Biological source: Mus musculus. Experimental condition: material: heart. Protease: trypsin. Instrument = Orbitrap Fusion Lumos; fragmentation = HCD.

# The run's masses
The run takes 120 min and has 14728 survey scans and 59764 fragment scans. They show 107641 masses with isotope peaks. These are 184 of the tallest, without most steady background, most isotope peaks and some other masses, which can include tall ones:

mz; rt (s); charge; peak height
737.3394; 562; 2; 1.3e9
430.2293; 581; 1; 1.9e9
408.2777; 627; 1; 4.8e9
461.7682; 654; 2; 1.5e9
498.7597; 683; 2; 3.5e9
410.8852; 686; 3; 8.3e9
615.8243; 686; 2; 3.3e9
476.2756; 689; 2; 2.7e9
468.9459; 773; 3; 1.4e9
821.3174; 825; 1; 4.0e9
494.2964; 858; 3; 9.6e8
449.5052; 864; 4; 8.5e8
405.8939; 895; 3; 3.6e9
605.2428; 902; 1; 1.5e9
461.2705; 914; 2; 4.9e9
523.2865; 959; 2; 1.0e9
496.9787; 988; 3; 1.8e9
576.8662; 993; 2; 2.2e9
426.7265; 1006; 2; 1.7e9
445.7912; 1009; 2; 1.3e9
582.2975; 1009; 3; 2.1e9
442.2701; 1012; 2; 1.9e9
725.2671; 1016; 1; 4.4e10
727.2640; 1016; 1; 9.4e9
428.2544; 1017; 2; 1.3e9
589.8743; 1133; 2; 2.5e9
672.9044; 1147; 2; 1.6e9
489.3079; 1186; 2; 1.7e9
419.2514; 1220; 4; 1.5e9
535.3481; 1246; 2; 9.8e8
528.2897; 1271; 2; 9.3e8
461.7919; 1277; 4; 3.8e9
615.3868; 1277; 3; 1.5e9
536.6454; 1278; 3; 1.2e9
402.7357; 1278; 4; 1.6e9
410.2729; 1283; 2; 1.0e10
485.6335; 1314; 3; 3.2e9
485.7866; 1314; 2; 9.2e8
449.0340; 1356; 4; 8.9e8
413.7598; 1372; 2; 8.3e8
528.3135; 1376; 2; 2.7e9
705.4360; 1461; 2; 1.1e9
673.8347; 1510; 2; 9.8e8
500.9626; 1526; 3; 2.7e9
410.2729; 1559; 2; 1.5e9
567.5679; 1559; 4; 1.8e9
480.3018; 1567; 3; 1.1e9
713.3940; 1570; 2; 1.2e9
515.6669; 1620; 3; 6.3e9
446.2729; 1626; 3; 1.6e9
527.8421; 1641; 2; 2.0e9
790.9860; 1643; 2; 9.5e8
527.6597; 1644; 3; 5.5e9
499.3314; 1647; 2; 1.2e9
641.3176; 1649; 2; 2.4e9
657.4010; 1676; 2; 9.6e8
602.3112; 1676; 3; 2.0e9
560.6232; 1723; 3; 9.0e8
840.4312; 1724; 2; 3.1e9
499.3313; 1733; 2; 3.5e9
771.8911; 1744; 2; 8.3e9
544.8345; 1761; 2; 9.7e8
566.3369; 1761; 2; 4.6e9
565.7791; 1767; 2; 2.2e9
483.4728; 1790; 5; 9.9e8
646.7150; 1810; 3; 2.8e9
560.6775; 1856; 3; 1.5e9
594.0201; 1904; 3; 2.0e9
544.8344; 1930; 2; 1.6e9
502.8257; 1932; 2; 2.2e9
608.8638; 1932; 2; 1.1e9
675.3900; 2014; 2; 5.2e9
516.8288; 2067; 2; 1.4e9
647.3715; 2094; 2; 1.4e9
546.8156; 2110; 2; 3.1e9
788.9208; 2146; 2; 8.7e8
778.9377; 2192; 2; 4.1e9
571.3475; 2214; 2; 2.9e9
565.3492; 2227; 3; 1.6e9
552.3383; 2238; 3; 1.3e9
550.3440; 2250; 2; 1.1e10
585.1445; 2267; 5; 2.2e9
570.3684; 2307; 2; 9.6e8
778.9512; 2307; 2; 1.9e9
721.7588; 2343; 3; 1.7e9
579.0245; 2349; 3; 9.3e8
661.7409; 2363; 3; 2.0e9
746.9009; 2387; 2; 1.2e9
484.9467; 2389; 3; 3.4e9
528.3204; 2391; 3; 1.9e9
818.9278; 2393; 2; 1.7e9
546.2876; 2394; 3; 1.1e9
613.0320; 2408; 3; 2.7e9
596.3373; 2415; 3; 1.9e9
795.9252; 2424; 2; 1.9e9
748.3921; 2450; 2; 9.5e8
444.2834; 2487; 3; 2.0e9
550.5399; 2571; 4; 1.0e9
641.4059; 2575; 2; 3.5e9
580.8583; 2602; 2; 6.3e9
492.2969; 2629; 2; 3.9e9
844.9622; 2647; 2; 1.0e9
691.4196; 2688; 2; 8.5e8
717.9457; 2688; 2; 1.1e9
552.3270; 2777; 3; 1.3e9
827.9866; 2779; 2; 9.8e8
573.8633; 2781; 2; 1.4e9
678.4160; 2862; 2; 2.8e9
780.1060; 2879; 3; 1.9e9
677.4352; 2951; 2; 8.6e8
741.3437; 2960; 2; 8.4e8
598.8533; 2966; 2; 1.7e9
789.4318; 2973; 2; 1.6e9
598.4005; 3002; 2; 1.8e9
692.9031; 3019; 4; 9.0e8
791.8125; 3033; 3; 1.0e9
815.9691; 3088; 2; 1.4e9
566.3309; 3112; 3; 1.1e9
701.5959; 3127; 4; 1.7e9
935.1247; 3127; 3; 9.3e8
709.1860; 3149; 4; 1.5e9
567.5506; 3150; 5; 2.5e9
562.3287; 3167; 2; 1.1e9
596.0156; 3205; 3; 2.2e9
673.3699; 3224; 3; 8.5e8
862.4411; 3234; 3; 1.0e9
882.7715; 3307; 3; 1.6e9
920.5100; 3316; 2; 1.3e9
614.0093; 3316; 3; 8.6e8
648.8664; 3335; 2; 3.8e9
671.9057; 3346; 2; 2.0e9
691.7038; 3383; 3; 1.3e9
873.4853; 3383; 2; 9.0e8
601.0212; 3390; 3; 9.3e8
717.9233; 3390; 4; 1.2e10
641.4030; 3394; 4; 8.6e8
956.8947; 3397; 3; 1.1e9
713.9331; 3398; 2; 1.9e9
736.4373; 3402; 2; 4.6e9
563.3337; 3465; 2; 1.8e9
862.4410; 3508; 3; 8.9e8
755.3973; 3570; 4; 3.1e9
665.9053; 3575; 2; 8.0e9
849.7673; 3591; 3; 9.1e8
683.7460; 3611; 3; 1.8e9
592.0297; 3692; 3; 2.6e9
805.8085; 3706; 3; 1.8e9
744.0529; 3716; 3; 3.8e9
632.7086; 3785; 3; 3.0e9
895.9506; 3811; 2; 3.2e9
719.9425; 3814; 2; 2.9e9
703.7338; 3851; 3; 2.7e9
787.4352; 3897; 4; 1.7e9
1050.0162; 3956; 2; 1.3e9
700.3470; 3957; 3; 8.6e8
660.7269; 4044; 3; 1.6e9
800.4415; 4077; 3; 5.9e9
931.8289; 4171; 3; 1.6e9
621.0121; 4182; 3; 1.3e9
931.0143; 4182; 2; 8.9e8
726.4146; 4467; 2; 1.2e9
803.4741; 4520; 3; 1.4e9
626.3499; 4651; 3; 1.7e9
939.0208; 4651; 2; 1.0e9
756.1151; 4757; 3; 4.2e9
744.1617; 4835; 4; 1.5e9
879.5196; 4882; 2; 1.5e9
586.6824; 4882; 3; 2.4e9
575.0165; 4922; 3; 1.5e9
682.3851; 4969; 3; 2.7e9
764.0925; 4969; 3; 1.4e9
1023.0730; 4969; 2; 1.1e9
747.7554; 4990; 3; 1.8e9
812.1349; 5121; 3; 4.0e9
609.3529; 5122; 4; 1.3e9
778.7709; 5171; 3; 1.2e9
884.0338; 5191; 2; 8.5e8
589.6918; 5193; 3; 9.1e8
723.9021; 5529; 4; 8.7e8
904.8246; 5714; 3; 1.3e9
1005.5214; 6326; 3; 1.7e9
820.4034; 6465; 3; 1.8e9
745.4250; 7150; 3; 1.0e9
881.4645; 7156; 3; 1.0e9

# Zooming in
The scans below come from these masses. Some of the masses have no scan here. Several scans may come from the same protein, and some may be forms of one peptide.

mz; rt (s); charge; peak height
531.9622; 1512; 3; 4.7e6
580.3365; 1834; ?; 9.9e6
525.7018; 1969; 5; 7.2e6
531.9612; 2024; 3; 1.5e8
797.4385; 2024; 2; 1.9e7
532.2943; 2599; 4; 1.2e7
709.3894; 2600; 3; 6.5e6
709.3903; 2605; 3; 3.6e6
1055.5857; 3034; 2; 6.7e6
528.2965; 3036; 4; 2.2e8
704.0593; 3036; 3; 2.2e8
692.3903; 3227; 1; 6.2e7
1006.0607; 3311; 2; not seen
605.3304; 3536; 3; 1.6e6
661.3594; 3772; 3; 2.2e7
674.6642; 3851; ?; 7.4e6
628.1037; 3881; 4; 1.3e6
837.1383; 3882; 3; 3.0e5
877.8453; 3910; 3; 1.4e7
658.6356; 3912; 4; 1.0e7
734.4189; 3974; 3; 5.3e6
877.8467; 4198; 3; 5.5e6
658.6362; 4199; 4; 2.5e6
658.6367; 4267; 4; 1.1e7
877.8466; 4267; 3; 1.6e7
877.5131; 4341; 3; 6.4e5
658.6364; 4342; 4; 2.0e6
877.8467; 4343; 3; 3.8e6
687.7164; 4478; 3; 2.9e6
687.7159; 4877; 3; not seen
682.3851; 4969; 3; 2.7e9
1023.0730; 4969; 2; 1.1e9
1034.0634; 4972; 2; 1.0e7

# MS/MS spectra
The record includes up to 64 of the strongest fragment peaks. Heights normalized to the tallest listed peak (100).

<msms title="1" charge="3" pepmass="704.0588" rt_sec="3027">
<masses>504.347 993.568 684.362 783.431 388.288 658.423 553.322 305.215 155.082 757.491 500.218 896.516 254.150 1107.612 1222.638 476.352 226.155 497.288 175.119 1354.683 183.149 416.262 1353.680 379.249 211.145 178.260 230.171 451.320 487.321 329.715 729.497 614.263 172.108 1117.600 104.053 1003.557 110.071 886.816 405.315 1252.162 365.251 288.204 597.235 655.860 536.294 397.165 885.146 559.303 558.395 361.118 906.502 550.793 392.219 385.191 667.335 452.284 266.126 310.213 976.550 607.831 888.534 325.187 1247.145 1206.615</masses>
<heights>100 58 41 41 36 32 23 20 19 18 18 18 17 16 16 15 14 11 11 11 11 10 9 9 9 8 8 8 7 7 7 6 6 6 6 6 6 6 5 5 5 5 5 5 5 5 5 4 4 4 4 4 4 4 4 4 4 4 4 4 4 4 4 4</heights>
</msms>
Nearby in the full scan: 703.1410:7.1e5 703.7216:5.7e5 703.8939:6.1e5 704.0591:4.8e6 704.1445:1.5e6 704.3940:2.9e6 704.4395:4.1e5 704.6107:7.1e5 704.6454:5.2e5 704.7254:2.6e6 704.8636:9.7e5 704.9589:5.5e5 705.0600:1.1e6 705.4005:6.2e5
Peptide: K[TMTpro]APGVMDNPLVMHQLR - very likely; alternatively [TMTpro]-KAPGVMDNPLVMHQLR - long shot
Too few site-determining ions to place the modification firmly.
From: Myosin-6 (Myh6, Q02566)
Peaks accounted for (best match): immonium M at 104.053, immonium H at 110.071, PG internal at 155.082, y1 at 175.119, PL-CO internal at 183.149, PL internal at 211.145, PGV internal at 254.150, HQ internal at 266.126, y2 at 288.204, cleaved tag at 305.215, PLV internal at 310.213, NPL internal at 325.187, b4(2+) at 329.715, MDN internal at 361.118, b5(2+) at 379.249, PGVM internal at 385.191, y6(2+) at 392.219, MHQ internal at 397.165, a1 at 405.315, y3 at 416.262, a2 at 476.352, b2-NH3 at 487.321, y8(2+) at 497.288, PGVMD internal at 500.218, b2 at 504.347, y4-NH3 at 536.294, b8-NH3(2+) at 550.793, y4 at 553.322, b8(2+) at 559.303, b9(2+) at 607.831, PGVMDN internal at 614.263, b10-NH3(2+) at 655.860, b4 at 658.423, y5-NH3 at 667.335, y5 at 684.362, a5 at 729.497, b5 at 757.491, y6 at 783.431, b6 at 888.534, y7 at 896.516, y8-NH3 at 976.550, y8 at 993.568, b7 at 1003.557, y9 at 1107.612, b8 at 1117.600, y10 at 1222.638, y11 at 1353.680, y11 13C at 1354.683

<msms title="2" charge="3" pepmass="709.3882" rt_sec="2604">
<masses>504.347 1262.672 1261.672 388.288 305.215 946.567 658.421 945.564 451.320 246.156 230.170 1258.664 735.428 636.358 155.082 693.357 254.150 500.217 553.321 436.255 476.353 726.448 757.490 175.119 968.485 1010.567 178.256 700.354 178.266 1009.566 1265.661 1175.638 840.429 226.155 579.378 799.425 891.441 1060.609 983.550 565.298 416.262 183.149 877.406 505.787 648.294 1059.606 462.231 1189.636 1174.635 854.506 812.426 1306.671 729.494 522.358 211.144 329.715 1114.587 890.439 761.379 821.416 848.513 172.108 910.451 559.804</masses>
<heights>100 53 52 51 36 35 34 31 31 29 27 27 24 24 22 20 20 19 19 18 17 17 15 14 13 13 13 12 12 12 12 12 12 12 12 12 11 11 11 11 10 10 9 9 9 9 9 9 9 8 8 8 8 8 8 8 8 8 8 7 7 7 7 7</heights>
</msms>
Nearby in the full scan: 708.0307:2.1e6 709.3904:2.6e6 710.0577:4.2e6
Compared with scan 1, the neutral mass is about 15.99 Da heavier. The peaks in common include that scan's b2, b4, b4(2+), b5, y1, y3 and y4. Shifted by that mass: scan 1's y5 to 700.354, y6 to 799.425, y8 to 1009.566.
Peptide: K[TMTpro]APGVMDNPLVM[Oxidation]HQLR - very likely
From: Myosin-6 (Myh6, Q02566)
Peaks accounted for: y1 at 175.119, PGV internal at 254.150, cleaved tag at 305.215, b4(2+) at 329.715, y3 at 416.262, b6-NH3(2+) at 436.255, a2 at 476.353, PGVMD internal at 500.217, b2 at 504.347, y4 at 553.321, y5-CH4SO at 636.358, b4 at 658.421, y5 at 700.354, a5 at 729.494, y6-CH4SO at 735.428, b5 at 757.490, y6 at 799.425, y7-CH4SO at 848.513, y8-CH4SO at 945.564, y8-CH4SO 13C at 946.567, y8 at 1009.566, y8 13C at 1010.567, y9-CH4SO at 1059.606, y9-CH4SO 13C at 1060.609, y10-CH4SO at 1174.635, y10-CH4SO 13C at 1175.638

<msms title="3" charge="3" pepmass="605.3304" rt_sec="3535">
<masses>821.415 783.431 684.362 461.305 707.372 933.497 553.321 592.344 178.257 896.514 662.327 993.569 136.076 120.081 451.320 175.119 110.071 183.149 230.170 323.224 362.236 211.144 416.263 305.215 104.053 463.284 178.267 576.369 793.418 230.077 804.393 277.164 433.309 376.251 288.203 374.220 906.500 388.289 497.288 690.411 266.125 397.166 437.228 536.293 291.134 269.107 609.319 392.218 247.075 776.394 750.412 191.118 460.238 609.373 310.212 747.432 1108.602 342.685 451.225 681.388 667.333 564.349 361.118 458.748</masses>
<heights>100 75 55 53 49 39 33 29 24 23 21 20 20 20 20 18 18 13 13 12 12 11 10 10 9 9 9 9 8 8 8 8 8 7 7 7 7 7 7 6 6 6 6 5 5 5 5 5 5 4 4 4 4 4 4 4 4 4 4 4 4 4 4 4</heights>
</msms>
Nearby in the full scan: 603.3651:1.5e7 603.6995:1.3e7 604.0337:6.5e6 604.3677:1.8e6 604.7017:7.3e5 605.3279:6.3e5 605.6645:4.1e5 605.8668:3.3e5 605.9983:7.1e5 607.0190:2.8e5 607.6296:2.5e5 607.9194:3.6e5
Relative to scan 1, the neutral mass is about 296.19 Da lighter. Shared peaks include scan 1's y3, y4, y5, y6, y6(2+), y7, y8 and y8(2+). Moved by the same mass: scan 1's b4 to 362.236 (b1 here), b5 to 461.305 (b2 here), b6 to 592.344 (b3 here), b7 to 707.372 (b4 here), b8 to 821.415 (b5 here).
Peptide: [TMTpro]-GVMDNPLVMHQLR - near certain
From: Myosin-6 (Myh6, Q02566) (or a close relative)
Peaks accounted for: immonium M at 104.053, immonium H at 110.071, y1 at 175.119, PL-CO internal at 183.149, PL internal at 211.144, DN internal at 230.077, MD internal at 247.075, HQ internal at 266.125, MH internal at 269.107, y4(2+) at 277.164, y2 at 288.203, cleaved tag at 305.215, PLV internal at 310.212, y5(2+) at 342.685, MDN internal at 361.118, b1 at 362.236, y6(2+) at 392.218, MHQ internal at 397.166, y3 at 416.263, a2 at 433.309, b2 at 461.305, y8(2+) at 497.288, y4-NH3 at 536.293, y4 at 553.321, a3 at 564.349, b3 at 592.344, y5-NH3 at 667.333, y5 at 684.362, b4 at 707.372, y6 at 783.431, a5 at 793.418, b5-NH3 at 804.393, b5 at 821.415, y7 at 896.514, y8 at 993.569

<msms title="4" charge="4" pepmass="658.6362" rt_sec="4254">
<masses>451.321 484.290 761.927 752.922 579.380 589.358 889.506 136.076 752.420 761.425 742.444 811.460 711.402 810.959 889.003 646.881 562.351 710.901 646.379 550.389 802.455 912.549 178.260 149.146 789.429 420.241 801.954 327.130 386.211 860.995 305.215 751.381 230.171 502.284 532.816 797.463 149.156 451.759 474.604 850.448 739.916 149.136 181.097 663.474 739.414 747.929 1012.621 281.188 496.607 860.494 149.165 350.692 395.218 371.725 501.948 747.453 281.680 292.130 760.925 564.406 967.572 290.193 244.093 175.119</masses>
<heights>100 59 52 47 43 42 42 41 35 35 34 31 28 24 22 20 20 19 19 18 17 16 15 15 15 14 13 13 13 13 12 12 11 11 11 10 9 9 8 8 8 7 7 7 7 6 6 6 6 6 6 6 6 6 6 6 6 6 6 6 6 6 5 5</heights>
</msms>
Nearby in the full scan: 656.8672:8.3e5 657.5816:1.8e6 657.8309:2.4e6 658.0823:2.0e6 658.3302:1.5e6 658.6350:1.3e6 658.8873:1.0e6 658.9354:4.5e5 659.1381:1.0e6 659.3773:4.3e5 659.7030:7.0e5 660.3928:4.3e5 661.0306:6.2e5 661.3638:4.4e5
Peptide: [TMTpro]-N[Deamidated]K[TMTpro]DPLNETVVGLYQK[TMTpro] - near certain
From: Myosin-6 (Myh6, Q02566) (or a close relative)
Peaks accounted for: immonium Y at 136.076, NE internal at 244.093, y2-NH3(2+) at 281.680, y2(2+) at 290.193, YQ internal at 292.130, cleaved tag at 305.215, y3(2+) at 371.725, b1 at 420.241, y1 at 451.321, b3(2+) at 484.290, b4(2+) at 532.816, y2-NH3 at 562.351, y2 at 579.380, b5(2+) at 589.358, b6(2+) at 646.379, b6(2+) 13C at 646.881, b7(2+) at 710.901, b7(2+) 13C at 711.402, y3 at 742.444, b8-H2O(2+) at 752.420, b8-H2O(2+) 13C at 752.922, b8(2+) at 761.425, b8(2+) 13C at 761.927, b9-H2O(2+) at 801.954, b9-H2O(2+) 13C at 802.455, b9(2+) at 810.959, b9(2+) 13C at 811.460, b10(2+) at 860.494, b10(2+) 13C at 860.995, b11(2+) at 889.003, b11(2+) 13C at 889.506, y5 at 912.549, b3 at 967.572

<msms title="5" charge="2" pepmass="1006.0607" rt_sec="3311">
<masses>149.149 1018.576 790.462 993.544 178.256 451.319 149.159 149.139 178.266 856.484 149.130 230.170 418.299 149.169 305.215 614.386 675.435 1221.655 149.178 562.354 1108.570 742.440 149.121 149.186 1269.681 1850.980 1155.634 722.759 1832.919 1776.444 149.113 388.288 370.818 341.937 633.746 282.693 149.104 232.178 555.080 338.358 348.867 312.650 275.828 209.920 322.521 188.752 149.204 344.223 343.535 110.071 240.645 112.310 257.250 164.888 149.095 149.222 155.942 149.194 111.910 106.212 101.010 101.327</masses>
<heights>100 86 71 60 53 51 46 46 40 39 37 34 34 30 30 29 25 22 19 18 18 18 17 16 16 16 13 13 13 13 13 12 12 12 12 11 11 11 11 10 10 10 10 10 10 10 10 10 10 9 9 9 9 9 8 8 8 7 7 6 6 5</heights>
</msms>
Peptide: [TMTpro]-LGSLDIDHNQYK[TMTpro] - near certain
From: Myosin-6 (Myh6, Q02566) (or a close relative)
Peaks accounted for: immonium H at 110.071, cleaved tag at 305.215, b1 at 418.299, y1 at 451.319, b3 at 562.354, y2 at 614.386, b4 at 675.435, y3 at 742.440, b5 at 790.462, y4 at 856.484, y5 at 993.544, b7 at 1018.576, y6 at 1108.570, b8 at 1155.634, y7 at 1221.655, b9 at 1269.681

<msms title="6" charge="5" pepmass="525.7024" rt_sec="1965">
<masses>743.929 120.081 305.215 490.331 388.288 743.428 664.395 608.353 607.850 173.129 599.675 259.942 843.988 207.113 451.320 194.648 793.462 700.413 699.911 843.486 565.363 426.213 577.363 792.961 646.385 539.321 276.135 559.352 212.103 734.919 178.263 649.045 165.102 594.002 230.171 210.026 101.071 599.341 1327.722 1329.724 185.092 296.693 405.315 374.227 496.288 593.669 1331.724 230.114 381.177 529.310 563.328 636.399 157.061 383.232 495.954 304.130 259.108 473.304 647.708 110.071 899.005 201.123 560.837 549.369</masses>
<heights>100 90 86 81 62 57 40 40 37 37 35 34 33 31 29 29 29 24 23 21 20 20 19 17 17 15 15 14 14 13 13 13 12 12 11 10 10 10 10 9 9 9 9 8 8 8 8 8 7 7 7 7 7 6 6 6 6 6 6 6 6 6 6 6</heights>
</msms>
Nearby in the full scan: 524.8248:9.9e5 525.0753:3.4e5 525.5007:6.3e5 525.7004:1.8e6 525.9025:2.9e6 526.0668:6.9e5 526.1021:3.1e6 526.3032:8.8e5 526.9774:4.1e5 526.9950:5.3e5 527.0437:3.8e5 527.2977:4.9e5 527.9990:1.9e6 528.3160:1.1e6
Peptide: K[TMTpro]GSSFQTVSALHRENLNK[TMTpro] - near certain
From: Myosin-6 (Myh6, Q02566) (or a close relative)
Peaks accounted for: immonium Q at 101.071, immonium H at 110.071, immonium F at 120.081, TV-CO internal at 173.129, TV internal at 201.123, QT-H2O internal at 212.103, QT internal at 230.114, FQ internal at 276.135, cleaved tag at 305.215, a1 at 405.315, y1 at 451.320, b2-NH3 at 473.304, b2 at 490.331, y10(3+) at 495.954, y10(3+) 13C at 496.288, y6(2+) at 539.321, a3 at 549.369, b3-H2O at 559.352, y2 at 565.363, b3 at 577.363, y7-NH3(2+) at 599.341, y7(2+) at 607.850, y7(2+) 13C at 608.353, a4 at 636.399, b4-H2O at 646.385, b4 at 664.395, y9(2+) at 699.911, y9(2+) 13C at 700.413, y10-NH3(2+) at 734.919, y10(2+) at 743.428, y10(2+) 13C at 743.929, y11(2+) at 792.961, y11(2+) 13C at 793.462, y12(2+) at 843.486, y12(2+) 13C at 843.988, y13-NH3(2+) at 899.005

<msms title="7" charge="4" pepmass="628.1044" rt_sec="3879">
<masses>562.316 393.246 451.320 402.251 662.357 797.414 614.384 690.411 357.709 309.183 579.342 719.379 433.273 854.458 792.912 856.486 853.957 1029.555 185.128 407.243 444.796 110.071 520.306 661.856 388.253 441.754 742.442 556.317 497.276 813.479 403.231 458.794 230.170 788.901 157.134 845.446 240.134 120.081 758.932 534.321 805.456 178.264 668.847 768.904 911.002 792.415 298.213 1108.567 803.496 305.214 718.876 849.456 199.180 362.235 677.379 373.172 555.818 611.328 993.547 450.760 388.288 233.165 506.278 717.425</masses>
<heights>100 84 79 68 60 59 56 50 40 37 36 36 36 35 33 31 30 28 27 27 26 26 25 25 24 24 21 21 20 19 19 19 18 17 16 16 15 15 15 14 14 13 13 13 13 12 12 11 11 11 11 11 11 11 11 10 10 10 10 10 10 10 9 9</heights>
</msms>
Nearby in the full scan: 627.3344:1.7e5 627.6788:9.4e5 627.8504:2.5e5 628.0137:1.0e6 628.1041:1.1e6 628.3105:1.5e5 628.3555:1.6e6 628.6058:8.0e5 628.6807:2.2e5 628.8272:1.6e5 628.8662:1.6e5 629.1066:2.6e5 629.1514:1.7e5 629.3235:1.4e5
Relative to scan 5, this peptide measures about 498.28 Da heavier. The peaks in common include scan 5's y1, y2, y3, y4, y5 and y6.
Peptide: GAEK[TMTpro]LLGSLDIDHNQYK[TMTpro] - near certain
From: Myosin-6 (Myh6, Q02566) (or a close relative)
Peaks accounted for: immonium H at 110.071, cleaved tag at 305.214, GSLD internal at 373.172, b5-H2O(2+) at 393.246, b5(2+) at 402.251, y1 at 451.320, b6(2+) at 458.794, y5(2+) at 497.276, y7(2+) at 611.328, y2 at 614.384, y8(2+) at 668.847, b4 at 690.411, y3 at 742.442, b12(2+) at 758.932, y10(2+) at 768.904, y11-NH3(2+) at 788.901, y11(2+) at 797.414, b5 at 803.496, y12-NH3(2+) at 845.446, y12(2+) at 853.957, y12(2+) 13C at 854.458, y4 at 856.486, y5 at 993.547, y6 at 1108.567

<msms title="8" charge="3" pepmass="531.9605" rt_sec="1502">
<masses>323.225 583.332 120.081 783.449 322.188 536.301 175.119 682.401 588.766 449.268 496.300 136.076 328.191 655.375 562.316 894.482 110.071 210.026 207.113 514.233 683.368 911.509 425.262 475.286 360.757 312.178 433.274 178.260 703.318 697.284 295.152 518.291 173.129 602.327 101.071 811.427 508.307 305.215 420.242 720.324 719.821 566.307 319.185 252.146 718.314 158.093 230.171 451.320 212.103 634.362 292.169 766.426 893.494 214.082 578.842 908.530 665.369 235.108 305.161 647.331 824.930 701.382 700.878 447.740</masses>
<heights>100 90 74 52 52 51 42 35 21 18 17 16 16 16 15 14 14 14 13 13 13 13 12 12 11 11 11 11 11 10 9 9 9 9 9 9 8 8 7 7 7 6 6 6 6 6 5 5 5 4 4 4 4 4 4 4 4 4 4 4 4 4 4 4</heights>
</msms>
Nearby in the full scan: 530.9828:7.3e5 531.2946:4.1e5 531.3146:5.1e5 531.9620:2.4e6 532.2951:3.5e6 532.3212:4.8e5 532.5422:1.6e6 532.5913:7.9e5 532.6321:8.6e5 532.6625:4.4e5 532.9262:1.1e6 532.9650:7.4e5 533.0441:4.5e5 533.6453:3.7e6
Peptide: [TMTpro]-GSSFQTVSALHR - near certain
From: Myosin-6 (Myh6, Q02566) (or a close relative)
Peaks accounted for: immonium Q at 101.071, immonium H at 110.071, immonium F at 120.081, y1-NH3 at 158.093, y1 at 175.119, SF-CO internal at 207.113, SF internal at 235.108, y5(2+) at 292.169, y2-NH3 at 295.152, cleaved tag at 305.215, y2 at 312.178, ALH internal at 322.188, y3 at 425.262, y8-NH3(2+) at 447.740, b2 at 449.268, y4 at 496.300, a3 at 508.307, b3-H2O at 518.291, b3 at 536.301, y5-NH3 at 566.307, y5 at 583.332, a4 at 655.375, y6 at 682.401, b4 at 683.368, b11-H2O(2+) at 701.382, y7-NH3 at 766.426, y7 at 783.449, b5 at 811.427, y8-H2O at 893.494, y8-NH3 at 894.482, y8 at 911.509

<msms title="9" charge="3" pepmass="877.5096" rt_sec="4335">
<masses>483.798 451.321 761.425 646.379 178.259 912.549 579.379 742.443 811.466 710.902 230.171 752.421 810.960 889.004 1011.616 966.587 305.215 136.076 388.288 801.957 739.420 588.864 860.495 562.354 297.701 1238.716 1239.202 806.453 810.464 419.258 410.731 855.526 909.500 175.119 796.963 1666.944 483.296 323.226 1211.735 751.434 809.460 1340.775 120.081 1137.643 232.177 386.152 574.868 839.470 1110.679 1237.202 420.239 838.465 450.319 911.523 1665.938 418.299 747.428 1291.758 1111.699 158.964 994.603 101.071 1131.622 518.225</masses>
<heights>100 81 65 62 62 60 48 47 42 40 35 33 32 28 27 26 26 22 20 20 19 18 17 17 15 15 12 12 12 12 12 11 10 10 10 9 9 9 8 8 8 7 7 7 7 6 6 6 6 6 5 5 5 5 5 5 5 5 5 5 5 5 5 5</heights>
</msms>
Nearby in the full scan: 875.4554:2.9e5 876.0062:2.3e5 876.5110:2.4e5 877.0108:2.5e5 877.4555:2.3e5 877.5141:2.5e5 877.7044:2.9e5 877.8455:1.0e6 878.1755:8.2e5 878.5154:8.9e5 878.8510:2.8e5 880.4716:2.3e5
Relative to scan 4, the neutral mass is about 1.01 Da lighter. Recurring here: that scan's y1, y2, y3 and y5. Moved by the same mass, divided by the ion's charge: scan 4's b3(2+) to 483.798, b5(2+) to 588.864, b9(2+) to 810.464.
Peptide: [TMTpro]-NK[TMTpro]DPLNETVVGLYQK[TMTpro] - very likely
From: Myosin-6 (Myh6, Q02566) (or a close relative)
Peaks accounted for: immonium Q at 101.071, immonium Y at 136.076, cleaved tag at 305.215, b1 at 419.258, y1 at 451.321, b3(2+) at 483.798, y2-NH3 at 562.354, y2 at 579.379, b5(2+) at 588.864, y3 at 742.443, b8-NH3(2+) at 752.421, b9-NH3(2+) at 801.957, b9(2+) at 810.464, y4 at 855.526, y5 at 912.549, b3 at 966.587, y6 at 1011.616, y7 at 1110.679, y8 at 1211.735, y9 at 1340.775

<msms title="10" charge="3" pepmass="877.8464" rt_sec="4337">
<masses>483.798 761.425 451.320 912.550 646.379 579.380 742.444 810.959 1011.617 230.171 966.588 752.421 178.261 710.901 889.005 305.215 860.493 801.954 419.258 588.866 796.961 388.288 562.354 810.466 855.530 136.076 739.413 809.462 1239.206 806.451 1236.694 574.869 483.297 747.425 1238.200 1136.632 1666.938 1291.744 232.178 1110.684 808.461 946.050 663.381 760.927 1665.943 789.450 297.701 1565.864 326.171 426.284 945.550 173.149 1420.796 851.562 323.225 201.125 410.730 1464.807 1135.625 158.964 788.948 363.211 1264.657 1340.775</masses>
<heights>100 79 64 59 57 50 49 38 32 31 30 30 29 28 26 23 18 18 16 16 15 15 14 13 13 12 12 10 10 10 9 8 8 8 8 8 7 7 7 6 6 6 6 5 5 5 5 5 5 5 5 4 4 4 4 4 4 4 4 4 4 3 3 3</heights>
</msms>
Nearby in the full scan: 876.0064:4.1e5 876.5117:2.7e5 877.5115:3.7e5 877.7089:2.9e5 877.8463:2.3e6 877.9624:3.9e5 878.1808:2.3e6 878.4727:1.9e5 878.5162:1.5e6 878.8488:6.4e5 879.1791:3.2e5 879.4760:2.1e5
The same neutral mass as scan 4, at another charge. A modification may sit on another residue here, which would move the fragments between the two sites. Recurring here: scan 4's b8(2+), b9(2+), b10(2+), b11(2+), y1, y2, y3 and y5.
Peptide: [TMTpro]-NK[TMTpro]DPLN[Deamidated]ETVVGLYQK[TMTpro] - near certain
From: Myosin-6 (Myh6, Q02566) (or a close relative)
Peaks accounted for: immonium Y at 136.076, TV internal at 201.125, cleaved tag at 305.215, DPL internal at 326.171, y3-NH3(2+) at 363.211, b1 at 419.258, b2(2+) at 426.284, y1 at 451.320, b3(2+) at 483.798, y2-NH3 at 562.354, y2 at 579.380, b5(2+) at 588.866, b6(2+) at 646.379, b7(2+) at 710.901, y3 at 742.444, b8-H2O(2+) at 752.421, b8(2+) at 761.425, b9-H2O(2+) at 801.954, b9(2+) at 810.959, b2 at 851.562, y4 at 855.530, b10(2+) at 860.493, b11(2+) at 889.005, y5 at 912.550, b12(2+) at 945.550, b12(2+) 13C at 946.050, b3 at 966.588, y6 at 1011.617, y7 at 1110.684, b6 at 1291.744, y9 at 1340.775, b7 at 1420.796, y12 at 1665.943, y12 13C at 1666.938

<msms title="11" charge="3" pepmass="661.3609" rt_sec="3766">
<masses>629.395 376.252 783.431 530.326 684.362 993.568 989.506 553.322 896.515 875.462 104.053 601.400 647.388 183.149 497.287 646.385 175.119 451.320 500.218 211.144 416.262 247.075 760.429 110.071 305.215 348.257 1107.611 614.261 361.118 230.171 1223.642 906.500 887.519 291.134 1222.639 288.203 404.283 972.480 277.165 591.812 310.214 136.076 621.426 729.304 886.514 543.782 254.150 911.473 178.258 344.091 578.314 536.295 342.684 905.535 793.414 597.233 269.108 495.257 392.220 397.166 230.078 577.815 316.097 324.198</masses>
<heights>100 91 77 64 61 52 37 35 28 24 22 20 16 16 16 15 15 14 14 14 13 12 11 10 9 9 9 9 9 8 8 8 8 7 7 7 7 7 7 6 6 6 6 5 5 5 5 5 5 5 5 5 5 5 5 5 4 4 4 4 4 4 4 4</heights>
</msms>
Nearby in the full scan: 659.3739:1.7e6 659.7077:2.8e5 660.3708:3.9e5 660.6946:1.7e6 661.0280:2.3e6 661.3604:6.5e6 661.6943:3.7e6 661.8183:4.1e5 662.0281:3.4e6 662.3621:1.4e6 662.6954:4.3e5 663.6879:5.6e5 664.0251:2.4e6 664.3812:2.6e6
Relative to scan 1, this peptide measures about 128.09 Da lighter. Shared peaks include scan 1's y5, y6, y6(2+), y7, y8, y8(2+), y9 and y10. Moved by the same mass: scan 1's b2 to 376.252 (b1 here), b4 to 530.326 (b3 here), b5 to 629.395 (b4 here), b6 to 760.429 (b5 here), b7 to 875.462 (b6 here).
Peptide: [TMTpro]-APGVMDNPLVMHQLR - near certain
From: Myosin-6 (Myh6, Q02566)
Peaks accounted for: immonium M at 104.053, immonium H at 110.071, y1 at 175.119, PL-CO internal at 183.149, PL internal at 211.144, DN internal at 230.078, MD internal at 247.075, PGV internal at 254.150, MH internal at 269.108, y4(2+) at 277.165, y2 at 288.203, cleaved tag at 305.215, PLV internal at 310.214, y5(2+) at 342.684, a1 at 348.257, MDN internal at 361.118, b1 at 376.252, y6(2+) at 392.220, MHQ internal at 397.166, y3 at 416.262, y8(2+) at 497.287, PGVMD internal at 500.218, b3 at 530.326, y4-NH3 at 536.295, y4 at 553.322, PLVMH internal at 578.314, a4 at 601.400, PGVMDN internal at 614.261, b4 at 629.395, y5 at 684.362, b5 at 760.429, y6 at 783.431, b6 at 875.462, y7 at 896.515, b7-NH3 at 972.480, b7 at 989.506, y8 at 993.568, y9 at 1107.611, y10 at 1222.639, y10 13C at 1223.642

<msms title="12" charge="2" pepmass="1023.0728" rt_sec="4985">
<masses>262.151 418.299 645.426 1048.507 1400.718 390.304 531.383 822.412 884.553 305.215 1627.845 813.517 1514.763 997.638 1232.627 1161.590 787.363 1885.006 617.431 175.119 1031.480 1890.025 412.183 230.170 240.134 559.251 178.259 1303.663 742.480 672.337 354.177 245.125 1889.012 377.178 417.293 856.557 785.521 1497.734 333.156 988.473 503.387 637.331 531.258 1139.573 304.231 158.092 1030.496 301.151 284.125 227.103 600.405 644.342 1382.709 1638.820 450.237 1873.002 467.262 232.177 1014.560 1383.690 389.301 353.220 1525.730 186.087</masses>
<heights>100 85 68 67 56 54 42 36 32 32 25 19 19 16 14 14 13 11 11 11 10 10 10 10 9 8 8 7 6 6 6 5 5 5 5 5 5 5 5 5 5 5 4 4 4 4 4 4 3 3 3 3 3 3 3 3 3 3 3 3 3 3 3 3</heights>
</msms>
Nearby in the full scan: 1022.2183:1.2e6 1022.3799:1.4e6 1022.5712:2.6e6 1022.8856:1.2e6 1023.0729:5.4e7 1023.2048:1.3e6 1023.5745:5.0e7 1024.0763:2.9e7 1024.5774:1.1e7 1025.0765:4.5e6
Peptide: [TMTpro]-ILNPAAIPEGQFIDSR - near certain
From: Myosin-6 (Myh6, Q02566) (or a close relative)
Peaks accounted for: y1-NH3 at 158.092, y1 at 175.119, GQ internal at 186.087, PE internal at 227.103, PAA internal at 240.134, y2-NH3 at 245.125, y2 at 262.151, PEG internal at 284.125, cleaved tag at 305.215, GQF internal at 333.156, PAAI internal at 353.220, NPAA internal at 354.177, y3 at 377.178, a1 at 390.304, PEGQ internal at 412.183, b1 at 418.299, a2 at 503.387, b2 at 531.383, PEGQF internal at 559.251, a3 at 617.431, y5 at 637.331, b3 at 645.426, PEGQFI internal at 672.337, b4 at 742.480, a5 at 785.521, b5 at 813.517, y7 at 822.412, a6 at 856.557, b6 at 884.553, b7 at 997.638, parent-NH3(2+) at 1014.560, y9-H2O at 1030.496, y9-NH3 at 1031.480, y9 at 1048.507, y10 at 1161.590, y11 at 1232.627, y12 at 1303.663, y13-H2O at 1382.709, y13-NH3 at 1383.690, y13 at 1400.718, y14-NH3 at 1497.734, y14 at 1514.763, y15 at 1627.845

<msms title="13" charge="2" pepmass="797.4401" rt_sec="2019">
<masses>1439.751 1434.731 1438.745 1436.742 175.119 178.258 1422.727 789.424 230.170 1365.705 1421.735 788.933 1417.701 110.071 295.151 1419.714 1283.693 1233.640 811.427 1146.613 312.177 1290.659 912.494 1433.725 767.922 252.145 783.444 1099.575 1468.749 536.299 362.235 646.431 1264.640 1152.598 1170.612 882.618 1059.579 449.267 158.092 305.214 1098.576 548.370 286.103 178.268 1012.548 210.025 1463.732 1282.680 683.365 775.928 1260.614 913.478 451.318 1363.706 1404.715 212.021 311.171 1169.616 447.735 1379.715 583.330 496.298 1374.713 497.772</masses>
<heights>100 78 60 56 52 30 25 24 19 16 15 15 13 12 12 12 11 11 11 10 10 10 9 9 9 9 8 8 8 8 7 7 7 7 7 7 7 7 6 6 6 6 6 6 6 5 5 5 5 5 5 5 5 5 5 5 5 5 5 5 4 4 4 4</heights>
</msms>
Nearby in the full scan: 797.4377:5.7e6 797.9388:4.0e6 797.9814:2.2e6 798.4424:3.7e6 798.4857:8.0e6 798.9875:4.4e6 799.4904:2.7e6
Same neutral mass as scan 8, at another charge, but 9 min later. Recurring here: that scan's b3, b4, b5, y1, y2, y4, y5 and y7.
Peptide: [TMTpro]-GSSFQTVSALHR - near certain
From: Myosin-6 (Myh6, Q02566) (or a close relative)
Peaks accounted for: immonium H at 110.071, y1-NH3 at 158.092, y1 at 175.119, y2-NH3 at 295.151, cleaved tag at 305.214, y2 at 312.177, b1 at 362.235, b2 at 449.267, y4 at 496.298, b3 at 536.299, y5 at 583.330, b4 at 683.365, y7 at 783.444, b5 at 811.427, b8 at 1098.576, b8 13C at 1099.575, b9-NH3 at 1152.598, b9 at 1169.616, b10 at 1282.680

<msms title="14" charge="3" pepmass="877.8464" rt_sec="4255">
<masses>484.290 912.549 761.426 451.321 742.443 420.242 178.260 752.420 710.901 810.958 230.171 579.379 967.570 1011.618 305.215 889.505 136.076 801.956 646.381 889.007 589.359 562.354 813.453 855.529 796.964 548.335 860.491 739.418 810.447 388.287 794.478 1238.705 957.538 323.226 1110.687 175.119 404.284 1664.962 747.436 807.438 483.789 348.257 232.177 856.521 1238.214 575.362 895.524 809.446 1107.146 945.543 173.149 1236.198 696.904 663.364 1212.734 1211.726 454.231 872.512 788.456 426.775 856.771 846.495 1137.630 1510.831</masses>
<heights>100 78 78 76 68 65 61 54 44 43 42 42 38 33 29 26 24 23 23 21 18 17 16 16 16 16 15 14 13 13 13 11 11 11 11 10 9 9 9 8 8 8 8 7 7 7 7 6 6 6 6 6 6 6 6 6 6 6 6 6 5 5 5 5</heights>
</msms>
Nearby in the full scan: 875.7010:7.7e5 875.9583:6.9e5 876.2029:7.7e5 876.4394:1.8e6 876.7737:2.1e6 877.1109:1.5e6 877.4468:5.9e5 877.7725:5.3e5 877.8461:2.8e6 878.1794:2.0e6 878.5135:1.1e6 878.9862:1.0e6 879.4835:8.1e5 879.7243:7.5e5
Same precursor as scan 10. A modification may sit on another residue here, which would move the fragments between the two sites. Shared peaks include that scan's b12(2+), y1, y2, y3, y4, y5, y6 and y7.
Peptide: [TMTpro]-N[Deamidated]K[TMTpro]DPLNETVVGLYQK[TMTpro] - near certain
From: Myosin-6 (Myh6, Q02566) (or a close relative)
Peaks accounted for: immonium Y at 136.076, cleaved tag at 305.215, b1 at 420.242, b2(2+) at 426.775, y1 at 451.321, PLNE internal at 454.231, b3(2+) at 484.290, K[TMTpro]D internal at 548.335, y2-NH3 at 562.354, y2 at 579.379, b5(2+) at 589.359, b6(2+) at 646.381, b7(2+) at 710.901, y3 at 742.443, b8-H2O(2+) at 752.420, b8(2+) at 761.426, b9-H2O(2+) at 801.956, b9(2+) at 810.958, y4 at 855.529, b10(2+) at 860.491, b11(2+) at 889.007, b11(2+) 13C at 889.505, y5-NH3 at 895.524, y5 at 912.549, b12(2+) at 945.543, b3 at 967.570, y6 at 1011.618, y7 at 1110.687, y8 at 1211.726, y8 13C at 1212.734, y12 at 1664.962

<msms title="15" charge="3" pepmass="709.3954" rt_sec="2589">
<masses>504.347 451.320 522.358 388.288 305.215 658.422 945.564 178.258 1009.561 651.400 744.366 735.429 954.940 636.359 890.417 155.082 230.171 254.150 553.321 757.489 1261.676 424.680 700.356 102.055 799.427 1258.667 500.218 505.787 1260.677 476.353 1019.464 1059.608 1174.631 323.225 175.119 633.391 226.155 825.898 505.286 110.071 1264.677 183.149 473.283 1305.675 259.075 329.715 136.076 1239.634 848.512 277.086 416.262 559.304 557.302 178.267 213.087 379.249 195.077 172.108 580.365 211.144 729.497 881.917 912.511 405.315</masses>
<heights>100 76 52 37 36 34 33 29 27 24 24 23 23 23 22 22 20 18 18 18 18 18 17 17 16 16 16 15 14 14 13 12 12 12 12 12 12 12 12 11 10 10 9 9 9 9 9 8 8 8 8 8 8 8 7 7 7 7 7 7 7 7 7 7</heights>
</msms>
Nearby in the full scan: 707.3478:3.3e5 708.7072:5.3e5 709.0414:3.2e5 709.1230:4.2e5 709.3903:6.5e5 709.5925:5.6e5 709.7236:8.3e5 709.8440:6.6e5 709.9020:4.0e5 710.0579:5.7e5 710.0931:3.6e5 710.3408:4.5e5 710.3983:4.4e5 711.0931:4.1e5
Same precursor as scan 2 and at about the same time. Recurring here: that scan's b4(2+), b5, y1, y3, y4, y5, y6 and y8.
Peptide: K[TMTpro]APGVMDNPLVM[Oxidation]HQLR - very likely
From: Myosin-6 (Myh6, Q02566)
Peaks accounted for: immonium H at 110.071, y1 at 175.119, PGV internal at 254.150, cleaved tag at 305.215, b4(2+) at 329.715, b5(2+) at 379.249, a1 at 405.315, y3 at 416.262, y8-CH4SO(2+) at 473.283, a2 at 476.353, PGVMD internal at 500.218, b2 at 504.347, y8(2+) at 505.286, y8(2+) 13C at 505.787, y4 at 553.321, b8(2+) at 559.304, y5-CH4SO at 636.359, b4 at 658.422, y5 at 700.356, a5 at 729.497, y6-CH4SO at 735.429, b5 at 757.489, y6 at 799.427, y7-CH4SO at 848.512, y7 at 912.511, y8-CH4SO at 945.564, y8 at 1009.561, y9-CH4SO at 1059.608, y10-CH4SO at 1174.631, y11-CH4SO at 1305.675

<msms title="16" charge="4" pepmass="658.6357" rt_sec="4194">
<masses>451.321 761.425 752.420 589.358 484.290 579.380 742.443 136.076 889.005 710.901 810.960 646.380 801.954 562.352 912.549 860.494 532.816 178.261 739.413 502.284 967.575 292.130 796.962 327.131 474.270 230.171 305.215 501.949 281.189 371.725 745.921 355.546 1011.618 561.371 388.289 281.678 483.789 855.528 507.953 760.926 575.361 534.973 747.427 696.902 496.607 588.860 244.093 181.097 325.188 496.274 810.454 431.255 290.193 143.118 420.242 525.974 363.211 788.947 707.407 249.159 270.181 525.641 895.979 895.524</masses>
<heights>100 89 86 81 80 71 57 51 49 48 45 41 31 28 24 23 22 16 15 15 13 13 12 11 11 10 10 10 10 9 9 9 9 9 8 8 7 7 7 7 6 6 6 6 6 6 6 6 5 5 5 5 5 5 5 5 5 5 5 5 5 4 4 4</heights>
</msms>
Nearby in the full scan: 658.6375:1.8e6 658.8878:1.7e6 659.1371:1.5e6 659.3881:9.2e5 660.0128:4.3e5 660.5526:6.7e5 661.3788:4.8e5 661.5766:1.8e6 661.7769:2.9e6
The same precursor as scan 4. Shared peaks include that scan's b10(2+), b11(2+), y1, y2, y2(2+), y3, y3(2+) and y5.
Peptide: [TMTpro]-N[Deamidated]K[TMTpro]DPLNETVVGLYQK[TMTpro] - near certain
From: Myosin-6 (Myh6, Q02566) (or a close relative)
Peaks accounted for: immonium Y at 136.076, NE internal at 244.093, VGL internal at 270.181, y2-NH3(2+) at 281.678, y2(2+) at 290.193, YQ internal at 292.130, cleaved tag at 305.215, PLN internal at 325.188, y3-NH3(2+) at 363.211, y3(2+) at 371.725, b1 at 420.242, y1 at 451.321, b3(2+) at 484.290, b4(2+) at 532.816, y2-H2O at 561.371, y2-NH3 at 562.352, y2 at 579.380, b5(2+) at 589.358, b6(2+) at 646.380, b7(2+) at 710.901, y3 at 742.443, b8-H2O(2+) at 752.420, b8(2+) at 761.425, b9-H2O(2+) at 801.954, b9(2+) at 810.960, y4 at 855.528, b10(2+) at 860.494, b11(2+) at 889.005, y5-NH3 at 895.524, y5 at 912.549, b3 at 967.575, y6 at 1011.618

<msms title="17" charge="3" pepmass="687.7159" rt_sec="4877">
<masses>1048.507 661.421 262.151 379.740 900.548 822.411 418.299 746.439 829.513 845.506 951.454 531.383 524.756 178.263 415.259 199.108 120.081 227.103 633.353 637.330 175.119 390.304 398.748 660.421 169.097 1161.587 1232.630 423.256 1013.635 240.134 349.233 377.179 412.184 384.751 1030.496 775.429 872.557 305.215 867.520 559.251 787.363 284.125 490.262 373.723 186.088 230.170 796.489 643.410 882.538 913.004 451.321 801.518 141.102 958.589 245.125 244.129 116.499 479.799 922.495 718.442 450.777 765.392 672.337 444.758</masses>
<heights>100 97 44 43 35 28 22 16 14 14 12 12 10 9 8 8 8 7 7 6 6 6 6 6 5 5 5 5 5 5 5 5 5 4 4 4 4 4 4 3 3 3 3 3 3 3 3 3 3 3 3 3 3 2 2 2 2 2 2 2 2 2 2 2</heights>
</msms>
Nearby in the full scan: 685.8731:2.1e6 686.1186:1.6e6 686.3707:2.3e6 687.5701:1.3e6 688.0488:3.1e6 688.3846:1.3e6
Peptide: not identified

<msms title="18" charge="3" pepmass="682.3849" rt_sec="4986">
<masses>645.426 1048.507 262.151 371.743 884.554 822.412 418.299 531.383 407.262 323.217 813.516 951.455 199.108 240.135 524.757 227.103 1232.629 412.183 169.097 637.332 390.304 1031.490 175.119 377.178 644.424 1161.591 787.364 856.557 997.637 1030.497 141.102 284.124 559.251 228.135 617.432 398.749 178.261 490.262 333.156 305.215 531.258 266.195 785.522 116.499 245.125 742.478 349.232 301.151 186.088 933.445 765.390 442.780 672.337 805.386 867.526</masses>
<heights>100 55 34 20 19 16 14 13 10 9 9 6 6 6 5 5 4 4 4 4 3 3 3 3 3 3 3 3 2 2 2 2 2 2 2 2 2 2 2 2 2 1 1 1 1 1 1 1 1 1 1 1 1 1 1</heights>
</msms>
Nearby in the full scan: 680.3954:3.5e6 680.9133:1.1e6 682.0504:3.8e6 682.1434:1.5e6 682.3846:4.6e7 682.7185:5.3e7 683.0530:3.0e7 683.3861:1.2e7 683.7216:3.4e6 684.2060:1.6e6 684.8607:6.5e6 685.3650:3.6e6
Same neutral mass as scan 12, in a different charge state and at about the same time. Shared peaks include scan 12's y1, y2, y3, y5, y7, y9, y10 and y11.
Peptide: [TMTpro]-ILNPAAIPEGQFIDSR - near certain
From: Myosin-6 (Myh6, Q02566) (or a close relative)
Peaks accounted for: PA-CO internal at 141.102, PA internal at 169.097, y1 at 175.119, GQ internal at 186.088, PE-CO internal at 199.108, PE internal at 227.103, LN internal at 228.135, PAA internal at 240.135, y2-NH3 at 245.125, y2 at 262.151, PEG internal at 284.124, cleaved tag at 305.215, GQF internal at 333.156, y3 at 377.178, a1 at 390.304, PEGQ internal at 412.183, b1 at 418.299, y4 at 490.262, y9(2+) at 524.757, b2 at 531.383, PEGQF internal at 559.251, a3 at 617.432, y5 at 637.332, b3 at 645.426, PEGQFI internal at 672.337, b4 at 742.478, y6 at 765.390, a5 at 785.522, y7-NH3 at 805.386, b5 at 813.516, y7 at 822.412, a6 at 856.557, b6-NH3 at 867.526, b6 at 884.554, y8-H2O at 933.445, y8 at 951.455, b7 at 997.637, y9-H2O at 1030.497, y9-NH3 at 1031.490, y9 at 1048.507, y10 at 1161.591, y11 at 1232.629

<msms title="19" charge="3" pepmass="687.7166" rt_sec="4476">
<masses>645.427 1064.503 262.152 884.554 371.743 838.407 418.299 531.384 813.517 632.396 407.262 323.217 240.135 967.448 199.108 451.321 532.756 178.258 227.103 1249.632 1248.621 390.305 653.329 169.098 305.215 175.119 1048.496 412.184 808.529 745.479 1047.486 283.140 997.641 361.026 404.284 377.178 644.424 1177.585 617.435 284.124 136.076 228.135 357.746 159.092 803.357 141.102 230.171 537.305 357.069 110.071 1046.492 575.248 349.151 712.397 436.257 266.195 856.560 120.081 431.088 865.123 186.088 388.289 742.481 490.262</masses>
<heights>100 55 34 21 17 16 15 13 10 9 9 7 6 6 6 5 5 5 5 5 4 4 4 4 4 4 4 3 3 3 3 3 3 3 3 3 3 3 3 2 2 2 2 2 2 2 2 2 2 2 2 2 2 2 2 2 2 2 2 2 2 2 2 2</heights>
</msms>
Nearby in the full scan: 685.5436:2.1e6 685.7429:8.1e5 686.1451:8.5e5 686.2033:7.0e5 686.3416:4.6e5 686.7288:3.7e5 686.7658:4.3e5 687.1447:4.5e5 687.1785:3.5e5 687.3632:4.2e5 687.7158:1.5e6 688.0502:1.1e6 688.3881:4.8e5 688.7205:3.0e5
Peptide: no peptide assigned

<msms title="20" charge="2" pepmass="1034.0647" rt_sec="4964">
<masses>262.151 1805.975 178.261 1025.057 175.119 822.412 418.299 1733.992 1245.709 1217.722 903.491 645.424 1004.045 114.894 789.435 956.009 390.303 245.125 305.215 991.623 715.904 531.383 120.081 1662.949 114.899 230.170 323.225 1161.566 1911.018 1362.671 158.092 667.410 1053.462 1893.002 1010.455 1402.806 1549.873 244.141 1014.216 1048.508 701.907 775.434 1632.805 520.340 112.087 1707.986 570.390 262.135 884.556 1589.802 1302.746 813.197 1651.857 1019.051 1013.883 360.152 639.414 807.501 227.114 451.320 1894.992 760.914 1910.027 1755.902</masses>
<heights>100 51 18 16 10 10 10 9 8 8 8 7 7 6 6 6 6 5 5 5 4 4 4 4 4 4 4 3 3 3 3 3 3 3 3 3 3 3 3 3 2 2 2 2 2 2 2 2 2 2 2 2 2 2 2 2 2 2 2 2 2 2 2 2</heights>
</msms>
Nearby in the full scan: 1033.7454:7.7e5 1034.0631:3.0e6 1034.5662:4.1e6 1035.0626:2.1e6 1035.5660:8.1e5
Relative to scan 18, the neutral mass is about 21.98 Da heavier. Shared peaks include that scan's b1, b2, b3, b6, y1, y2 and y7.
Peptide: [TMTpro]-ILNPAAIPEGQFIDSR, carrying a sodium ion in place of a proton (+21.982 Da) at an undetermined site - very likely
From: Myosin-6 (Myh6, Q02566) (or a close relative)
Peaks accounted for: immonium R-NH3 at 112.087, immonium F at 120.081, y1-NH3 at 158.092, y1 at 175.119, y2-H2O at 244.141, y2-NH3 at 245.125, y2 at 262.151, cleaved tag at 305.215, y3-NH3 at 360.152, a1 at 390.303, b1 at 418.299, b2 at 531.383, b3 at 645.424, y7 at 822.412, b6 at 884.556, parent-H2O(2+) at 1025.057, y9-NH3 at 1053.462, a9 at 1217.722, b9 at 1245.709, b10 at 1302.746, y15-NH3 at 1632.805, b14 at 1805.975, b15 at 1893.002

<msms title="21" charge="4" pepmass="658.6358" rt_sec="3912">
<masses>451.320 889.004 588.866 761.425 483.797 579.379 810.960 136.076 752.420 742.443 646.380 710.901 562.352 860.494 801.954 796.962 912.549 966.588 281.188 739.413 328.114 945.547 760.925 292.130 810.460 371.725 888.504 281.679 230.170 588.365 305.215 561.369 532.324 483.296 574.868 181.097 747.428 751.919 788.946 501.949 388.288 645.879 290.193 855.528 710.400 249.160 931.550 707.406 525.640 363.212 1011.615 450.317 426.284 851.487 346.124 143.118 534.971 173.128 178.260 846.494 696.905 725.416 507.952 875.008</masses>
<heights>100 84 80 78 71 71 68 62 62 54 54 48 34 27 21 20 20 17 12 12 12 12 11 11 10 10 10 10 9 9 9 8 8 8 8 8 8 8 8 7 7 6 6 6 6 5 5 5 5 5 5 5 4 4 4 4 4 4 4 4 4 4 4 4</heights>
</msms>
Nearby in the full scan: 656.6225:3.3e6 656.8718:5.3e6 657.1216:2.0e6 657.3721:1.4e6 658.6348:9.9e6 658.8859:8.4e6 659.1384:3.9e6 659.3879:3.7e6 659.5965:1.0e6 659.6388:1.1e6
Same precursor as scan 16, but 5 min earlier. A modification may sit on another residue here, which would move the fragments between the two sites. Recurring here: that scan's y1, y2, y2(2+), y3, y3(2+), y4, y5 and y6.
Peptide: [TMTpro]-NK[TMTpro]DPLN[Deamidated]ETVVGLYQK[TMTpro] - near certain
From: Myosin-6 (Myh6, Q02566) (or a close relative)
Peaks accounted for: immonium Y at 136.076, y2-NH3(2+) at 281.679, y2(2+) at 290.193, YQ internal at 292.130, cleaved tag at 305.215, N[Deamidated]ET-H2O internal at 328.114, N[Deamidated]ET internal at 346.124, y3-NH3(2+) at 363.212, y3(2+) at 371.725, b2(2+) at 426.284, y1 at 451.320, b3(2+) at 483.797, b4(2+) at 532.324, y2-H2O at 561.369, y2-NH3 at 562.352, y2 at 579.379, b5(2+) at 588.866, b6(2+) at 646.380, b7(2+) at 710.901, y3-NH3 at 725.416, y3 at 742.443, b8-H2O(2+) at 752.420, b8(2+) at 761.425, b9-H2O(2+) at 801.954, b9(2+) at 810.960, b10-H2O(2+) at 851.487, y4 at 855.528, b10(2+) at 860.494, b11(2+) at 889.004, y5 at 912.549, b12(2+) at 945.547, b3 at 966.588, y6 at 1011.615

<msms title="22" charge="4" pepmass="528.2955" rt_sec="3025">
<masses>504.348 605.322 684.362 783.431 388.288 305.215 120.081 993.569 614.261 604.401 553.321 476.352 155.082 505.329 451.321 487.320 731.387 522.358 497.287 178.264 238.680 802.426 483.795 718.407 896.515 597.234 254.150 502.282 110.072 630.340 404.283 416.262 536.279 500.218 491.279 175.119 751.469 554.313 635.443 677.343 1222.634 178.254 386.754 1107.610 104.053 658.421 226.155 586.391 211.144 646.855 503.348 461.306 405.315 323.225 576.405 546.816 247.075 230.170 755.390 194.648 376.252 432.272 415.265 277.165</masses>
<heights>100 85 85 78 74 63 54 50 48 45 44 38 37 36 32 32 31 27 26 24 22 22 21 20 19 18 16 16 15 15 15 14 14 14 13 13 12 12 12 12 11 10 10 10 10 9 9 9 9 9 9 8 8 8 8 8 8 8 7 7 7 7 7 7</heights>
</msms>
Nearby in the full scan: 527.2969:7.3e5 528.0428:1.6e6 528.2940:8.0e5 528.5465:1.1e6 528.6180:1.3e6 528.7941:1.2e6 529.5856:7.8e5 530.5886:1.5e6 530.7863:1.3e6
The same neutral mass as scan 1, at another charge and at about the same time. Shared peaks include scan 1's y4, y5, y6, y7, y8, y8(2+), y9 and y10.
Peptide: K[TMTpro]APGVMDNPLVMHQLR - likely; alternatively [TMTpro]-KAPGVMDNPLVMHQLR - long shot
Too few site-determining ions to place the modification firmly.
From: Myosin-6 (Myh6, Q02566)
Peaks accounted for (best match): immonium M at 104.053, immonium H at 110.072, PG internal at 155.082, y1 at 175.119, PL internal at 211.144, MD internal at 247.075, PGV internal at 254.150, y4(2+) at 277.165, cleaved tag at 305.215, a1 at 405.315, y3 at 416.262, a2 at 476.352, b2-NH3 at 487.320, y8(2+) at 497.287, PGVMD internal at 500.218, b7(2+) at 502.282, b2 at 504.348, y14(3+) at 536.279, y4 at 553.321, y9(2+) at 554.313, PGVMDN internal at 614.261, b4 at 658.421, y11(2+) at 677.343, y5 at 684.362, y13(2+) at 755.390, y6 at 783.431, y7 at 896.515, y8 at 993.569, y9 at 1107.610, y10 at 1222.634

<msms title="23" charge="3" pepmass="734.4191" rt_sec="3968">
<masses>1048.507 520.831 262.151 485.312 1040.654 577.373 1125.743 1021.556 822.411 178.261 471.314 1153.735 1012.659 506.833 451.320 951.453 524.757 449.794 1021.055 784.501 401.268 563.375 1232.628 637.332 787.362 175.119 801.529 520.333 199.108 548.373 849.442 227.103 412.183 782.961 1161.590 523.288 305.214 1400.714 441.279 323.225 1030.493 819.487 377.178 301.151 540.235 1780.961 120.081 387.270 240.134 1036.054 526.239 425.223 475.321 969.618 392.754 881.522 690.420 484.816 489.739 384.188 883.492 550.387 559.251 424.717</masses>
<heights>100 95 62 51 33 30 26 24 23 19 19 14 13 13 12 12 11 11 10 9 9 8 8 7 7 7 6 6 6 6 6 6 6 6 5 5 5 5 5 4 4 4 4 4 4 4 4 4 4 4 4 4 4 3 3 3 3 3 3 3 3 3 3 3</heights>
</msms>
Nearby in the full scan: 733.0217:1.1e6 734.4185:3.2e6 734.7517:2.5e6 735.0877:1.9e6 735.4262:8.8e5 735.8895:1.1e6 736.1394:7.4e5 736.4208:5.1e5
Against scan 18, the neutral mass is about 156.10 Da heavier. Shared peaks include that scan's y3, y5, y7, y8, y9, y9(2+), y10 and y11. Moved by the same mass: that scan's b3 to 801.529 (b4 here), b5 to 969.618 (b6 here), b6 to 1040.654 (b7 here), b7 to 1153.735 (b8 here).
Peptide: [TMTpro]-RILNPAAIPEGQFIDSR - near certain
From: Myosin-6 (Myh6, Q02566) (or a close relative)
Peaks accounted for: immonium F at 120.081, y1 at 175.119, PE-CO internal at 199.108, PE internal at 227.103, PAA internal at 240.134, y2 at 262.151, cleaved tag at 305.214, y3 at 377.178, b4-NH3(2+) at 392.754, b4(2+) at 401.268, PEGQ internal at 412.183, b5-NH3(2+) at 441.279, b5(2+) at 449.794, b6(2+) at 485.312, b7(2+) at 520.831, y9(2+) at 524.757, PEGQF internal at 559.251, b8(2+) at 577.373, y5 at 637.332, b10(2+) at 690.420, b12(2+) at 782.961, b4-NH3 at 784.501, b4 at 801.529, y7 at 822.411, y8 at 951.453, b6 at 969.618, a7 at 1012.659, y9-H2O at 1030.493, b7 at 1040.654, y9 at 1048.507, a8 at 1125.743, b8 at 1153.735, y10 at 1161.590, y11 at 1232.628, y13 at 1400.714

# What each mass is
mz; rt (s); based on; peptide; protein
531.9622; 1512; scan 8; [TMTpro]-GSSFQTVSALHR; Myh6 (or a close relative)
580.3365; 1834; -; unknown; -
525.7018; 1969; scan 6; K[TMTpro]GSSFQTVSALHRENLNK[TMTpro]; Myh6 (or a close relative)
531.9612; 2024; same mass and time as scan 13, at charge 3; [TMTpro]-GSSFQTVSALHR; Myh6 (or a close relative)
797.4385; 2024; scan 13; [TMTpro]-GSSFQTVSALHR; Myh6 (or a close relative)
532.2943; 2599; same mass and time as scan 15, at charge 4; K[TMTpro]APGVMDNPLVM[Oxidation]HQLR; Myh6
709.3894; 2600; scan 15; K[TMTpro]APGVMDNPLVM[Oxidation]HQLR; Myh6
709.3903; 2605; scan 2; K[TMTpro]APGVMDNPLVM[Oxidation]HQLR; Myh6
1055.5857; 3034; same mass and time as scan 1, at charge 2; K[TMTpro]APGVMDNPLVMHQLR (site uncertain); Myh6
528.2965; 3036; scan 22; K[TMTpro]APGVMDNPLVMHQLR (site uncertain); Myh6
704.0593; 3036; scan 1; K[TMTpro]APGVMDNPLVMHQLR (site uncertain); Myh6
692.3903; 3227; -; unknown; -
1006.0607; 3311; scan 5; [TMTpro]-LGSLDIDHNQYK[TMTpro]; Myh6 (or a close relative)
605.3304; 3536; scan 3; [TMTpro]-GVMDNPLVMHQLR; Myh6 (or a close relative)
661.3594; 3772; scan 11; [TMTpro]-APGVMDNPLVMHQLR; Myh6
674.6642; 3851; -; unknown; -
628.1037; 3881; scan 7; GAEK[TMTpro]LLGSLDIDHNQYK[TMTpro]; Myh6 (or a close relative)
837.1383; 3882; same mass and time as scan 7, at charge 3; GAEK[TMTpro]LLGSLDIDHNQYK[TMTpro]; Myh6 (or a close relative)
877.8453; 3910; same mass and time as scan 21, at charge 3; [TMTpro]-NK[TMTpro]DPLN[Deamidated]ETVVGLYQK[TMTpro]; Myh6 (or a close relative)
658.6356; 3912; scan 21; [TMTpro]-NK[TMTpro]DPLN[Deamidated]ETVVGLYQK[TMTpro]; Myh6 (or a close relative)
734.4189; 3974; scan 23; [TMTpro]-RILNPAAIPEGQFIDSR; Myh6 (or a close relative)
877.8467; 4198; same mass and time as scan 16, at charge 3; [TMTpro]-N[Deamidated]K[TMTpro]DPLNETVVGLYQK[TMTpro]; Myh6 (or a close relative)
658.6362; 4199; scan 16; [TMTpro]-N[Deamidated]K[TMTpro]DPLNETVVGLYQK[TMTpro]; Myh6 (or a close relative)
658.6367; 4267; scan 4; [TMTpro]-N[Deamidated]K[TMTpro]DPLNETVVGLYQK[TMTpro]; Myh6 (or a close relative)
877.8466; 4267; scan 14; [TMTpro]-N[Deamidated]K[TMTpro]DPLNETVVGLYQK[TMTpro]; Myh6 (or a close relative)
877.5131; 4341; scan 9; [TMTpro]-NK[TMTpro]DPLNETVVGLYQK[TMTpro]; Myh6 (or a close relative)
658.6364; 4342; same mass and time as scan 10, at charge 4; [TMTpro]-NK[TMTpro]DPLN[Deamidated]ETVVGLYQK[TMTpro]; Myh6 (or a close relative)
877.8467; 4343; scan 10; [TMTpro]-NK[TMTpro]DPLN[Deamidated]ETVVGLYQK[TMTpro]; Myh6 (or a close relative)
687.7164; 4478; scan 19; unknown; -
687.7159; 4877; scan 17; unknown; -
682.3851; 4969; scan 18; [TMTpro]-ILNPAAIPEGQFIDSR; Myh6 (or a close relative)
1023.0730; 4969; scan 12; [TMTpro]-ILNPAAIPEGQFIDSR; Myh6 (or a close relative)
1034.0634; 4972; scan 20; [TMTpro]-ILNPAAIPEGQFIDSR with a sodium ion in place of a proton (+21.982 Da) (unlocalised); Myh6 (or a close relative)

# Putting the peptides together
- Scans 1, 2, 3, 4, 5, 6, 7, 8, 9, 10, 11, 12, 13, 14, 15, 16, 18, 20, 21, 22 and 23: 10 peptides of Myosin-6 (Myh6, Q02566). These scans cover residues 598-612, 642-659, 681-696, 725-741 and 743-759 of its 1938 residues. 8 of the peptides could also come from a close relative.